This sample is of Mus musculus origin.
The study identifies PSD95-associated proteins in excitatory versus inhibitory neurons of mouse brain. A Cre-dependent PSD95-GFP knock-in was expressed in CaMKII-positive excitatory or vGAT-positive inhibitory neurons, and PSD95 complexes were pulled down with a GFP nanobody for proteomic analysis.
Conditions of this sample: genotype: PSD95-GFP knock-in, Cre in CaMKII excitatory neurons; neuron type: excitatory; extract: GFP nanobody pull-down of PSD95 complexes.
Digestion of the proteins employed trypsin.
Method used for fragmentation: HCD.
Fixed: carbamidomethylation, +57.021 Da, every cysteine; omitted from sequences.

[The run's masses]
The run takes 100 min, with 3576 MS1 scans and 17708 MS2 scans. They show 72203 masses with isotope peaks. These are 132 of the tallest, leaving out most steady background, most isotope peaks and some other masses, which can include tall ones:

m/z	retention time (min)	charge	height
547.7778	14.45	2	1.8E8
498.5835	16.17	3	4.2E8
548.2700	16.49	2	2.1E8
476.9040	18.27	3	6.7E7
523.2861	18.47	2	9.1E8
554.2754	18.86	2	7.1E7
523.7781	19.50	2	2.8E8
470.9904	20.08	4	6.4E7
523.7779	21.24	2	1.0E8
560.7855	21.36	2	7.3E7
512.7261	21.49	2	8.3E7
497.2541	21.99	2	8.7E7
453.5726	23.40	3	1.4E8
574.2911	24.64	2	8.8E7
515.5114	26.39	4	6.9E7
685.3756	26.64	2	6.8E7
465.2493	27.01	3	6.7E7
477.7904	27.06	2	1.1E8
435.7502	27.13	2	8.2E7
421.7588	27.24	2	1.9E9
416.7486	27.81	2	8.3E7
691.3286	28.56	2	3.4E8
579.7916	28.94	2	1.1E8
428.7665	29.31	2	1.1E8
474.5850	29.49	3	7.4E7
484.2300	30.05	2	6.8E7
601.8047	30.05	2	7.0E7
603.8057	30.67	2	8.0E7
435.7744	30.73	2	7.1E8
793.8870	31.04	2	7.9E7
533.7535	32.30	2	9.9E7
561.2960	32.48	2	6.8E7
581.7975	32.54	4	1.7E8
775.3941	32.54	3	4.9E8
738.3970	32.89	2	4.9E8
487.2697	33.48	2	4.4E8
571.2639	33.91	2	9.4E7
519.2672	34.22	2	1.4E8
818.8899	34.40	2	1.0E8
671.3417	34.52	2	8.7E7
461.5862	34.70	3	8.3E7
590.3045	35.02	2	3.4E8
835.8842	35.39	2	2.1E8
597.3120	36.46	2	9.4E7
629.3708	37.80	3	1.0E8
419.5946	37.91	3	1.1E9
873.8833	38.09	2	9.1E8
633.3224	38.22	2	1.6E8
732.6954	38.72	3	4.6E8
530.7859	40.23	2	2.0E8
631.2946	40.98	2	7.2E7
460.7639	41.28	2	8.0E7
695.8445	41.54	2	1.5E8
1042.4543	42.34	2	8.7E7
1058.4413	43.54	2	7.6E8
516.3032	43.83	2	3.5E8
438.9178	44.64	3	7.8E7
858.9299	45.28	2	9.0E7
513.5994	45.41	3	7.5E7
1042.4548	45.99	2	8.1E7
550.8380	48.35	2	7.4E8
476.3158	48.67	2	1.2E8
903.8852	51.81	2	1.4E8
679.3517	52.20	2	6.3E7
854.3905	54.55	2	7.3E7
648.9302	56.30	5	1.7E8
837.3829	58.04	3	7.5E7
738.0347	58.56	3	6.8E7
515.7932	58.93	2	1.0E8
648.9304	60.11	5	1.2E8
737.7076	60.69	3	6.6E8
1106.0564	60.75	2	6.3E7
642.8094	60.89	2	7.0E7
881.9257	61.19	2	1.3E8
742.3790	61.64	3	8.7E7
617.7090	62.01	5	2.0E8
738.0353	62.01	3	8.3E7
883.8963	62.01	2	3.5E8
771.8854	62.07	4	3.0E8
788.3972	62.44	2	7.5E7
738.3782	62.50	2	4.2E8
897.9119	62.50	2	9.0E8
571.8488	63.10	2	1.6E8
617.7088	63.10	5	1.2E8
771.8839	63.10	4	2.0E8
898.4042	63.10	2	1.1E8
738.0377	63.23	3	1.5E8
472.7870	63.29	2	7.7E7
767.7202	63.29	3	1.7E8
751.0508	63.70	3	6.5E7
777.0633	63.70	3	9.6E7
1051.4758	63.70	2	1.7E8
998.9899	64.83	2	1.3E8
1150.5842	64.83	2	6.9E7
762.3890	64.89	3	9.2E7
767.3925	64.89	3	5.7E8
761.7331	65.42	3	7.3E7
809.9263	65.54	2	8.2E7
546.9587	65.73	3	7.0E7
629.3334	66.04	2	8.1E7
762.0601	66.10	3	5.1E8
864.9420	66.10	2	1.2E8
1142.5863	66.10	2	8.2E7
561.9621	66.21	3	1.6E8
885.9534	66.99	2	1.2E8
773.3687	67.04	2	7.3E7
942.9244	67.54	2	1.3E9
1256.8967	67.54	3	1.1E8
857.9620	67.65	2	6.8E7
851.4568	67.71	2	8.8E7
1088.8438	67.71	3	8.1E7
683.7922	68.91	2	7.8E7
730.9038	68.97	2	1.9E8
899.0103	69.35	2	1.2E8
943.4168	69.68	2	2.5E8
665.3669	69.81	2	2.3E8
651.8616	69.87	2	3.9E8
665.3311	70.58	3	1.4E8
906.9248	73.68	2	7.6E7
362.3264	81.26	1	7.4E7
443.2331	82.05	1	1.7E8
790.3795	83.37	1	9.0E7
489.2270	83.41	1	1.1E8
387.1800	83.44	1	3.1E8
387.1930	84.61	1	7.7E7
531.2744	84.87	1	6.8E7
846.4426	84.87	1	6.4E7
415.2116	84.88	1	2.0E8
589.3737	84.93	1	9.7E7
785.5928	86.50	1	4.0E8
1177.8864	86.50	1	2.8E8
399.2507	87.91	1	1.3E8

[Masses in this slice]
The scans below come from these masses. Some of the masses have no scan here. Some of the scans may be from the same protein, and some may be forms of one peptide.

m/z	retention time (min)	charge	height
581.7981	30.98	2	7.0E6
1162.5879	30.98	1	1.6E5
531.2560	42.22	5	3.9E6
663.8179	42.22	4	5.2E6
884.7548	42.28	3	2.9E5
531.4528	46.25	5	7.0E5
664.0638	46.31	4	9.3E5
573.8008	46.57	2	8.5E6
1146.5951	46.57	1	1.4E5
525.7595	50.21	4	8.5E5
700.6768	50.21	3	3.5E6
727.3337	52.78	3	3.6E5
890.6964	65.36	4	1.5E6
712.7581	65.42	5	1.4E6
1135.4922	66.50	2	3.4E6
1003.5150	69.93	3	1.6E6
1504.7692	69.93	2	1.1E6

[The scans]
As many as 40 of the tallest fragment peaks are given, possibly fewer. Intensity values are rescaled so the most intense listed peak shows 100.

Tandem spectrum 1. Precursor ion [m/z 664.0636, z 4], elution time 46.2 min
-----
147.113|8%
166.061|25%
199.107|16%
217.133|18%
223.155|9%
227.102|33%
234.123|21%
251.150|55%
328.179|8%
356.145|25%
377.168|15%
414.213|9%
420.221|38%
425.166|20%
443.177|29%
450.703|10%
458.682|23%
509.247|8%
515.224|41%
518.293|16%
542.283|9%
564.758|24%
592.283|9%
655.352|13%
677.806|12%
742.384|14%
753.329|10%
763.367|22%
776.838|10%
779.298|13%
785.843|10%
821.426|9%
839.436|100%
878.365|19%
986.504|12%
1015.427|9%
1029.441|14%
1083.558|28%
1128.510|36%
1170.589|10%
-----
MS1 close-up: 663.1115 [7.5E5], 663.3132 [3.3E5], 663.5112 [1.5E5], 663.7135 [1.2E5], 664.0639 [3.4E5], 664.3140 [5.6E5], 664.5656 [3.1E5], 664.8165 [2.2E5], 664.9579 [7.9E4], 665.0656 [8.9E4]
Peak assignments: 839.44 (y8), 251.15 (b2), 515.22 (b8(2+)), 420.22 (y8(2+)), 1128.51 (b9), 227.10 (int. PE), 443.18 (int. PEES), 1083.56 (y10), 356.15 (int. PEE), 564.76 (b9(2+)), 763.37 (y14(2+)), 518.29 (y5), 199.11 (int. PE-28), 377.17 (b6(2+)), 742.38 (y7), 1029.44 (b8), 655.35 (y6), 986.50 (y9), 677.81 (b11(2+)), 753.33 (b6), 450.70 (b7(2+)), 1170.59 (y11), 785.84 (b13(2+)), 776.84 (b13-18(2+)), 821.43 (y8-18), 414.21 (b3), 223.16 (a2), 542.28 (y10(2+)), 592.28 (int. PSHAQA), 328.18 (y6(2+)), 147.11 (y1), 509.25 (y14(3+))
Putative peptide: IHYN[Deamidated]SHFEVPEESPFPSHAQATK
Confidence in the match: 95%
Alternatives: none found
Source protein: Disks large-associated protein 4 (Dlgap4, B1AZP2)

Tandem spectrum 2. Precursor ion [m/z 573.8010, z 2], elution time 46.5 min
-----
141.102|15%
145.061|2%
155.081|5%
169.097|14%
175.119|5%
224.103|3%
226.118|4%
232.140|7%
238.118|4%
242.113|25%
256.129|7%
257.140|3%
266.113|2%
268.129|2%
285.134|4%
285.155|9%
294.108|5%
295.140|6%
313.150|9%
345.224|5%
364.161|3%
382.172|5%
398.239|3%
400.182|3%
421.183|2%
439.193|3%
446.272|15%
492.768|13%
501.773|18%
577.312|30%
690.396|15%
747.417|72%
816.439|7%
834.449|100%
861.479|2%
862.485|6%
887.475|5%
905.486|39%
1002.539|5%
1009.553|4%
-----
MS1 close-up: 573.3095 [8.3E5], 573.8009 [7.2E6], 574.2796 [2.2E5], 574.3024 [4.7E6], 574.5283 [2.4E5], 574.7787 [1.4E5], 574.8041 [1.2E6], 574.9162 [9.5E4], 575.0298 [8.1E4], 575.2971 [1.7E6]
Peak assignments: 834.45 (y8), 747.42 (y7), 905.49 (y9), 577.31 (y5), 242.11 (b3), 501.77 (y10(2+)), 690.40 (y6), 141.10 (int. PA-28), 446.27 (y4), 169.10 (int. PA), 492.77 (y10-18(2+)), 313.15 (b4), 285.16 (a4), 256.13 (int. PAS), 816.44 (y8-18), 232.14 (y2), 295.14 (b4-18), 175.12 (y1), 345.22 (y3), 1002.54 (y10), 155.08 (int. GP), 382.17 (b5-18), 887.48 (y9-18), 226.12 (int. GPA), 238.12 (int. PAS-18), 224.10 (b3-18), 439.19 (b6-18), 400.18 (b5), 145.06 (b2)
Putative peptide: SGPASGLMTLGR
Confidence in the match: 99%
Alternatives: none found
Source protein: Disks large-associated protein 4 (Dlgap4, B1AZP2)

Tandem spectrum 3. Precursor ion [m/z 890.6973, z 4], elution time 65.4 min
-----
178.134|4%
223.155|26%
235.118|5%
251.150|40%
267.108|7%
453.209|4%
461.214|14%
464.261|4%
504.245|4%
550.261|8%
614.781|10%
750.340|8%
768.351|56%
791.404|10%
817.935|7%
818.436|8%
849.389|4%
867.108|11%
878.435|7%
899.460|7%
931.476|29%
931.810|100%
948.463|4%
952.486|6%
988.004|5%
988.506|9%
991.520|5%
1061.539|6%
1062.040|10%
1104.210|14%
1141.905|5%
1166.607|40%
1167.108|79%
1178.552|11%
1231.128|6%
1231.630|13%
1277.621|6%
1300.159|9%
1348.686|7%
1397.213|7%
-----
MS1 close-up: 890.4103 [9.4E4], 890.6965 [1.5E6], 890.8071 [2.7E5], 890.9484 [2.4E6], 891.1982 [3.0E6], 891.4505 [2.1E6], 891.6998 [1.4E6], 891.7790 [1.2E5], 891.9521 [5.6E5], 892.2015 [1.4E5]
Peak assignments: 1167.11 (y21(2+) 13C), 768.35 (b7), 251.15 (b2), 1166.61 (y21(2+)), 931.48 (y25(3+)), 223.16 (a2), 461.21 (int. PPHE), 1231.63 (y22(2+) 13C), 1062.04 (y19(2+) 13C), 791.40 (y7), 614.78 (b11(2+)), 988.51 (y18(2+) 13C), 550.26 (b10(2+)), 818.44 (y14(2+) 13C), 750.34 (b7-18), 878.44 (y8), 817.94 (y14(2+)), 267.11 (int. HE), 952.49 (y17(2+)), 1061.54 (y19(2+)), 1231.13 (y22(2+)), 991.52 (y9), 988.00 (y18(2+)), 235.12 (int. PH), 464.26 (y4), 453.21 (b4)
Putative peptide: HLSDSLDPPHEPLFAGPDRNPYLLSPTEAFAR
Confidence in the match: 90%
Alternatives: none found
Source protein: Disks large-associated protein 4 (Dlgap4, B1AZP2)

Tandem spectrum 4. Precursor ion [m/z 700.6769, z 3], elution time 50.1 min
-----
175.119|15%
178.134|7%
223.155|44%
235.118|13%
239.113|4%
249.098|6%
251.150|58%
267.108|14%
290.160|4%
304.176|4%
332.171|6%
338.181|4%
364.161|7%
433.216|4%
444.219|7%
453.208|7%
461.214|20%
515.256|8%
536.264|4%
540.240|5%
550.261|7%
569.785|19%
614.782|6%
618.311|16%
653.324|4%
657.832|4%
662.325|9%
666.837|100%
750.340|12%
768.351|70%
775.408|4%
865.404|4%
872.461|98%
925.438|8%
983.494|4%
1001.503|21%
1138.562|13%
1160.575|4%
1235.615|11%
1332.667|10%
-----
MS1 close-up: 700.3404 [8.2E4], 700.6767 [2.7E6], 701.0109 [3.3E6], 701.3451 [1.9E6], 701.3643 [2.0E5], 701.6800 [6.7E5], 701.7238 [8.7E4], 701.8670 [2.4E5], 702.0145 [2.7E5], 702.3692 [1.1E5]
Against scan 3, this peptide measures about 1459.75 Da lighter. The peaks in common include that scan's b2, b4, b7, b10(2+) and b11(2+).
Peak assignments: 666.84 (y12(2+)), 872.46 (y8), 768.35 (b7), 251.15 (b2), 223.16 (a2), 1001.50 (y9), 461.21 (int. PPHE), 569.79 (y10(2+)), 618.31 (y11(2+)), 175.12 (y1), 267.11 (int. HE), 1138.56 (y10), 235.12 (int. PH), 750.34 (b7-18), 1235.62 (y11), 1332.67 (y12), 662.33 (y6), 925.44 (y17(2+)), 515.26 (y5), 444.22 (y4), 550.26 (b10(2+)), 453.21 (b4), 364.16 (int. PHE), 614.78 (b11(2+)), 249.10 (int. HE-18), 332.17 (int. PPH), 540.24 (b5), 653.32 (b6), 657.83 (y12-18(2+)), 775.41 (y7), 338.18 (b3), 239.11 (int. HE-28), 983.49 (y9-18), 865.40 (b8)
Putative peptide: HLSDSLDPPHEPLFAGPDR
Confidence in the match: 99%
Alternatives: none found
Source protein: Disks large-associated protein 4 (Dlgap4, B1AZP2)

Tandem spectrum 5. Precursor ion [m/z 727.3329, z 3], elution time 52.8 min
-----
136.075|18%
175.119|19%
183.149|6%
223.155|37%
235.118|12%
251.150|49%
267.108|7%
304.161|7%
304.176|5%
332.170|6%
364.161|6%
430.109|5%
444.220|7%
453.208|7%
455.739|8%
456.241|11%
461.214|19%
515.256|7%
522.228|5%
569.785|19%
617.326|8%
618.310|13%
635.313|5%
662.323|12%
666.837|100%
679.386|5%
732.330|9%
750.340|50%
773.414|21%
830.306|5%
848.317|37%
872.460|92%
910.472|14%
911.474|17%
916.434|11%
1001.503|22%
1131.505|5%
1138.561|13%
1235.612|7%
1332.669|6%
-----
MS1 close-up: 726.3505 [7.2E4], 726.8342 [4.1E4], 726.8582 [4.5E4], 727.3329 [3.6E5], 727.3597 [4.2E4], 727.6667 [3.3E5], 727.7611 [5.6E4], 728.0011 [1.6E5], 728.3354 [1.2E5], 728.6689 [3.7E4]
Compared with scan 4, the neutral mass is about 79.97 Da heavier. The peaks in common include that scan's y8, y9, y10, y10(2+), y11, y11(2+), y12 and y12(2+). Shifted by that mass: scan 4's b7 to 848.32.
Peak assignments: 666.84 (y12(2+)), 872.46 (y8), 750.34 (b7-98), 251.15 (b2), 848.32 (b7), 223.16 (a2), 1001.50 (y9), 175.12 (y1), 569.79 (y10(2+)), 461.21 (int. PPHE), 1138.56 (y10), 618.31 (y11(2+)), 662.32 (y6), 235.12 (int. PH), 916.43 (y17-98(2+)), 1235.61 (y11), 444.22 (y4), 453.21 (b4), 515.26 (y5), 267.11 (int. HE), 1332.67 (y12), 364.16 (int. PHE), 332.17 (int. PPH), 522.23 (b5-98), 830.31 (b7-18), 635.31 (b6-98)
Putative peptide: HLSDS[Phospho]LDPPHEPLFAGPDR
Confidence in the match: 90%
Alternatives: HLS[Phospho]DSLDPPHEPLFAGPDR (5%)
Too few site-determining ions to place the modification firmly.
Source protein: Disks large-associated protein 4 (Dlgap4, B1AZP2)

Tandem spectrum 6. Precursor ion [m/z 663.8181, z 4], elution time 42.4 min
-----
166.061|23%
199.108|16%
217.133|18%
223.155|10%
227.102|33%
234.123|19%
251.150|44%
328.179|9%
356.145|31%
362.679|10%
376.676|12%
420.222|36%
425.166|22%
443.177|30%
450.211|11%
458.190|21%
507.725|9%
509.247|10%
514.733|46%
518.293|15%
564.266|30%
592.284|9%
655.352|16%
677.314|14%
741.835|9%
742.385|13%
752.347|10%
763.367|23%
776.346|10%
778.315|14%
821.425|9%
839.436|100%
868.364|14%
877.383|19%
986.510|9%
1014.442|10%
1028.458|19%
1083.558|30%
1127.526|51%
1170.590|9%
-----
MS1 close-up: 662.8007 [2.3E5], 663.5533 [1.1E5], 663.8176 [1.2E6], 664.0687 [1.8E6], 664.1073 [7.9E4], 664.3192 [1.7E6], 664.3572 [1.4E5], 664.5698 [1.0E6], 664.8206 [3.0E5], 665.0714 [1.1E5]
Relative to scan 1, the neutral mass is about 0.98 Da lighter. Shared peaks include scan 1's y7, y8, y8(2+), y9, y10, y11, y14(2+) and y14(3+). Shifted by that mass, divided by the ion's charge: that scan's b6 to 752.35, b6(2+) to 376.68, b7(2+) to 450.21, b8 to 1028.46, b8(2+) to 514.73.
Peak assignments: 839.44 (y8), 1127.53 (b9), 514.73 (b8(2+)), 251.15 (b2), 420.22 (y8(2+)), 227.10 (int. PE), 356.15 (int. PEE), 443.18 (int. PEES), 1083.56 (y10), 564.27 (b9(2+)), 763.37 (y14(2+)), 1028.46 (b8), 655.35 (y6), 199.11 (int. PE-28), 518.29 (y5), 677.31 (b11(2+)), 742.39 (y7), 376.68 (b6(2+)), 450.21 (b7(2+)), 752.35 (b6), 776.35 (b13-18(2+)), 509.25 (y14(3+)), 223.16 (a2), 741.84 (b12(2+)), 986.51 (y9), 328.18 (y6(2+)), 1170.59 (y11), 592.28 (int. PSHAQA), 821.43 (y8-18)
Putative peptide: IHYNSHFEVPEESPFPSHAQATK
Confidence in the match: 99%
Alternatives: none found
Source protein: Disks large-associated protein 4 (Dlgap4, B1AZP2)

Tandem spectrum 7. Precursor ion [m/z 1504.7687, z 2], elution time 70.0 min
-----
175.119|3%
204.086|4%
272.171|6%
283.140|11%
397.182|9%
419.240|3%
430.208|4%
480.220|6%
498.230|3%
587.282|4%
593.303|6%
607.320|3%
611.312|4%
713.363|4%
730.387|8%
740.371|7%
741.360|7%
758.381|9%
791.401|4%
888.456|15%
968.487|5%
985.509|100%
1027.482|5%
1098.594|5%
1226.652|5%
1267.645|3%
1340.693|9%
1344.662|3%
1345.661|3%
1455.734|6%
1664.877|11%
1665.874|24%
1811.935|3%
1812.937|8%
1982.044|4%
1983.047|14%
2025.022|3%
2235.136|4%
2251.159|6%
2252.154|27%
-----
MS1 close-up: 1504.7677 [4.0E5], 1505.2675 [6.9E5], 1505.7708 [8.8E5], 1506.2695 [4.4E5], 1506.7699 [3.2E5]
Peak assignments: 985.51 (y9), 888.46 (y8), 1664.88 (y15), 283.14 (int. PGQ), 397.18 (int. PGQN), 758.38 (b7), 1340.69 (y12), 730.39 (a7), 741.36 (b7-17), 740.37 (b7-18), 2251.16 (y21), 272.17 (y2), 1027.48 (b10), 1098.59 (y10), 968.49 (y9-17), 1226.65 (y11), 587.28 (int. PGDGLF), 791.40 (y7), 611.31 (int. PGQNTL), 430.21 (b4), 1982.04 (y18), 1345.66 (b13 13C), 175.12 (y1), 1344.66 (b13), 419.24 (y3), 1811.94 (y16), 498.23 (int. PGQNT), 607.32 (y5)
Putative peptide: FPGQNTLPGDGLFPLNNQLPPPSSTFPR
Confidence in the match: 99%
Alternatives: none found
Source protein: Disks large-associated protein 4 (Dlgap4, B1AZP2)

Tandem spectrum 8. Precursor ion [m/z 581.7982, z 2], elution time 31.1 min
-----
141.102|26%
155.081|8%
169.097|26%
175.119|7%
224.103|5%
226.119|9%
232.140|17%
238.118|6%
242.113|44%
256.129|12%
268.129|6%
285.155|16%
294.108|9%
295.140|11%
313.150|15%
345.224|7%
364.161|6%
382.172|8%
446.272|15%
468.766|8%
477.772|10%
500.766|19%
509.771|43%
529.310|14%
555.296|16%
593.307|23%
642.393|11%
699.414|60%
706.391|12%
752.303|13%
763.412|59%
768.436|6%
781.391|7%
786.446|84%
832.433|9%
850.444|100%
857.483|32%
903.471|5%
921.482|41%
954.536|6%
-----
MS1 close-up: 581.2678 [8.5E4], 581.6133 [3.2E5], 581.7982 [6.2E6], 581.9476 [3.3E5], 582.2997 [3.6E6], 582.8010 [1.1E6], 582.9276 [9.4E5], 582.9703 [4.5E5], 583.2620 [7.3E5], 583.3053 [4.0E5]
Relative to scan 2, this peptide measures about 15.99 Da heavier. Recurring here: scan 2's b3, b4, y1, y2, y3 and y4. Moved by the same mass: that scan's y5 to 593.31, y6 to 706.39, y7 to 763.41, y8 to 850.44, y9 to 921.48.
Peak assignments: 850.44 (y8), 786.45 (y8-64), 699.41 (y7-64), 763.41 (y7), 242.11 (b3), 509.77 (y10(2+)), 921.48 (y9), 857.48 (y9-64), 169.10 (int. PA), 141.10 (int. PA-28), 593.31 (y5), 500.77 (y10-18(2+)), 232.14 (y2), 285.16 (a4), 313.15 (b4), 446.27 (y4), 529.31 (y5-64), 706.39 (y6), 256.13 (int. PAS), 295.14 (b4-18), 642.39 (y6-64), 477.77 (y10-64(2+)), 832.43 (y8-18), 226.12 (int. GPA), 155.08 (int. GP), 382.17 (b5-18), 175.12 (y1), 345.22 (y3), 954.54 (y10-64), 238.12 (int. PAS-18), 224.10 (b3-18), 903.47 (y9-18)
Putative peptide: SGPASGLM[Oxidation]TLGR
Confidence in the match: 99%
Alternatives: none found
Source protein: Disks large-associated protein 4 (Dlgap4, B1AZP2)

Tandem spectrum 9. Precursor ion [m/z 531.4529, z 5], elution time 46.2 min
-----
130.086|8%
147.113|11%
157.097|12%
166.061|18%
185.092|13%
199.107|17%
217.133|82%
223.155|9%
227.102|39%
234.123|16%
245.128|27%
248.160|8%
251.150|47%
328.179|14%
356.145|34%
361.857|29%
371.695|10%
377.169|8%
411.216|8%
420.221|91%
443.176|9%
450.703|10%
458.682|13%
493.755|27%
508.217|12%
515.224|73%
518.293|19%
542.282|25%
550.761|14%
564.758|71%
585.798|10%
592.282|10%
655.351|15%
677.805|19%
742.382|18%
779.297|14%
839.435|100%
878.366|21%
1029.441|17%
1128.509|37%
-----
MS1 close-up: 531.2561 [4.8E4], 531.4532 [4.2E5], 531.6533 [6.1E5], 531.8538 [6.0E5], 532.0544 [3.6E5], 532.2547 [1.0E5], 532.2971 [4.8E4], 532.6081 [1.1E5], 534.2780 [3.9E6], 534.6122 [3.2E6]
The same neutral mass as scan 1, at another charge and at about the same time. Shared peaks include that scan's y1, y5, y6, y6(2+), y7, y8, y8(2+) and y10(2+).
Peak assignments: 839.44 (y8), 420.22 (y8(2+)), 217.13 (int. PF-28), 515.22 (b8(2+)), 564.76 (b9(2+)), 251.15 (b2), 227.10 (int. PE), 1128.51 (b9), 356.15 (int. PEE), 361.86 (y10(3+)), 245.13 (int. PF), 493.76 (y9(2+)), 542.28 (y10(2+)), 677.81 (b11(2+)), 518.29 (y5), 742.38 (y7), 199.11 (int. PE-28), 1029.44 (b8), 655.35 (y6), 328.18 (y6(2+)), 185.09 (int. SP), 157.10 (int. SP-28), 147.11 (y1), 585.80 (y11(2+)), 371.70 (y7(2+)), 450.70 (b7(2+)), 592.28 (int. PSHAQA), 223.16 (a2), 443.18 (int. PEES), 377.17 (b6(2+)), 411.22 (y8-18(2+)), 130.09 (y1-17), 248.16 (y2)
Putative peptide: IHYN[Deamidated]SHFEVPEESPFPSHAQATK
Confidence in the match: 95%
Alternatives: none found
Source protein: Disks large-associated protein 4 (Dlgap4, B1AZP2)

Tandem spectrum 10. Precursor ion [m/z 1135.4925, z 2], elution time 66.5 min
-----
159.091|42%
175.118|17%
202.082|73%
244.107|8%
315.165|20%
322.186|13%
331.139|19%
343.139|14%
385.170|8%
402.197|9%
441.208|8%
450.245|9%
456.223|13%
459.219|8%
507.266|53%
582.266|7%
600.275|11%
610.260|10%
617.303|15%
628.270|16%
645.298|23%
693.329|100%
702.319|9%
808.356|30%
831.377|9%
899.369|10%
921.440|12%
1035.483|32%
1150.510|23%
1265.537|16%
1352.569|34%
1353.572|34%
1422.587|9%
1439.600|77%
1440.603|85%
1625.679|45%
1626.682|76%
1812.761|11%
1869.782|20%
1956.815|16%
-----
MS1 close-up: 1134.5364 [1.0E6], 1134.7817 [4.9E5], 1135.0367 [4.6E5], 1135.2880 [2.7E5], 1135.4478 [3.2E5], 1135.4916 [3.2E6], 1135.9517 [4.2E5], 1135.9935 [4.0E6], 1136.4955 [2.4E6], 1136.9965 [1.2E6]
Peak assignments: 693.33 (y7), 1440.60 (y14 13C), 1439.60 (y14), 1626.68 (y15 13C), 202.08 (b2), 507.27 (y5), 1625.68 (y15), 159.09 (imm(W)), 1353.57 (y13 13C), 1352.57 (y13), 1035.48 (y10), 808.36 (y8), 1150.51 (y11), 645.30 (b6), 315.17 (b3), 331.14 (int. SGW), 175.12 (y1), 628.27 (b6-17), 1265.54 (y12), 617.30 (a6), 322.19 (y2), 921.44 (y9), 402.20 (b4), 450.25 (y4), 831.38 (b7), 385.17 (b4-17), 459.22 (b5), 244.11 (int. GW), 441.21 (b5-18)
Putative peptide: SNISGWWSSDDNLDGEGGAFR
Confidence in the match: 99%
Alternatives: none found
Source protein: Disks large-associated protein 4 (Dlgap4, B1AZP2)

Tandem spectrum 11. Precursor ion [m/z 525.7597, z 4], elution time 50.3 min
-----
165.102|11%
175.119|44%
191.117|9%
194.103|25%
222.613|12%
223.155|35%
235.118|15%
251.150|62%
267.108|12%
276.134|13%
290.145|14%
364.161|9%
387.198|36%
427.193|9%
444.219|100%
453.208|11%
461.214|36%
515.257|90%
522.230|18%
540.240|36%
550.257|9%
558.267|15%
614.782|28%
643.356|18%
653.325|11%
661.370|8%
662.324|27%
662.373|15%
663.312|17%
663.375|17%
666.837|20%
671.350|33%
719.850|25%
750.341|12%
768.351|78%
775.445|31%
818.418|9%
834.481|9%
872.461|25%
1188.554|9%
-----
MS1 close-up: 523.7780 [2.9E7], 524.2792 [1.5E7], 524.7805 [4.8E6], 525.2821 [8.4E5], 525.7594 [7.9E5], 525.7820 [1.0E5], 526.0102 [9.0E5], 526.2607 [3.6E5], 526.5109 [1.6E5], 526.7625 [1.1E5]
Same neutral mass as scan 4, at another charge and at about the same time. Recurring here: that scan's b10(2+), b11(2+), y1, y4, y5, y6, y8 and y12(2+).
Peak assignments: 444.22 (y4), 515.26 (y5), 768.35 (b7), 251.15 (b2), 175.12 (y1), 540.24 (b5), 387.20 (y3), 461.21 (int. PPHE), 223.16 (a2), 671.35 (int. PPHEPL), 614.78 (b11(2+)), 662.32 (y6), 872.46 (y8), 719.85 (b13(2+)), 194.10 (y3(2+)), 666.84 (y12(2+)), 522.23 (b5-18), 663.31 (b12(2+)), 558.27 (int. PPHEP), 235.12 (int. PH), 290.15 (y2), 276.13 (int. FAG), 267.11 (int. HE), 750.34 (b7-18), 222.61 (y4(2+)), 453.21 (b4), 653.33 (b6), 427.19 (y4-17), 550.26 (b10(2+)), 364.16 (int. PHE)
Putative peptide: HLSDSLDPPHEPLFAGPDR
Confidence in the match: 99%
Alternatives: none found
Source protein: Disks large-associated protein 4 (Dlgap4, B1AZP2)

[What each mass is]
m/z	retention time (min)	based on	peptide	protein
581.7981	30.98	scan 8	SGPASGLM[Oxidation]TLGR	Dlgap4
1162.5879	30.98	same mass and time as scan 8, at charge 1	SGPASGLM[Oxidation]TLGR	Dlgap4
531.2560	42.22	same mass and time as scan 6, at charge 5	IHYNSHFEVPEESPFPSHAQATK	Dlgap4
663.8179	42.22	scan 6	IHYNSHFEVPEESPFPSHAQATK	Dlgap4
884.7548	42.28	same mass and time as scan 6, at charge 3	IHYNSHFEVPEESPFPSHAQATK	Dlgap4
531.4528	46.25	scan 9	IHYN[Deamidated]SHFEVPEESPFPSHAQATK	Dlgap4
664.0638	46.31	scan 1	IHYN[Deamidated]SHFEVPEESPFPSHAQATK	Dlgap4
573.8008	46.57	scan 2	SGPASGLMTLGR	Dlgap4
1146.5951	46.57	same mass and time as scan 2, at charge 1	SGPASGLMTLGR	Dlgap4
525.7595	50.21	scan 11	HLSDSLDPPHEPLFAGPDR	Dlgap4
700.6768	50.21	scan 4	HLSDSLDPPHEPLFAGPDR	Dlgap4
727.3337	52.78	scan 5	HLSDS[Phospho]LDPPHEPLFAGPDR (site uncertain)	Dlgap4
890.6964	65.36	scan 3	HLSDSLDPPHEPLFAGPDRNPYLLSPTEAFAR	Dlgap4
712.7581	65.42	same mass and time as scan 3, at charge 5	HLSDSLDPPHEPLFAGPDRNPYLLSPTEAFAR	Dlgap4
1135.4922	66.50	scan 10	SNISGWWSSDDNLDGEGGAFR	Dlgap4
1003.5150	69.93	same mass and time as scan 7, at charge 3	FPGQNTLPGDGLFPLNNQLPPPSSTFPR	Dlgap4
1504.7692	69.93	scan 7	FPGQNTLPGDGLFPLNNQLPPPSSTFPR	Dlgap4

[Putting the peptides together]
- Scans 1, 2, 3, 4, 5, 6, 7, 8, 9, 10 and 11: 6 peptides of Disks large-associated protein 4 (Dlgap4, B1AZP2). These scans cover residues 11-42, 46-96 and 199-231 of its 992 residues.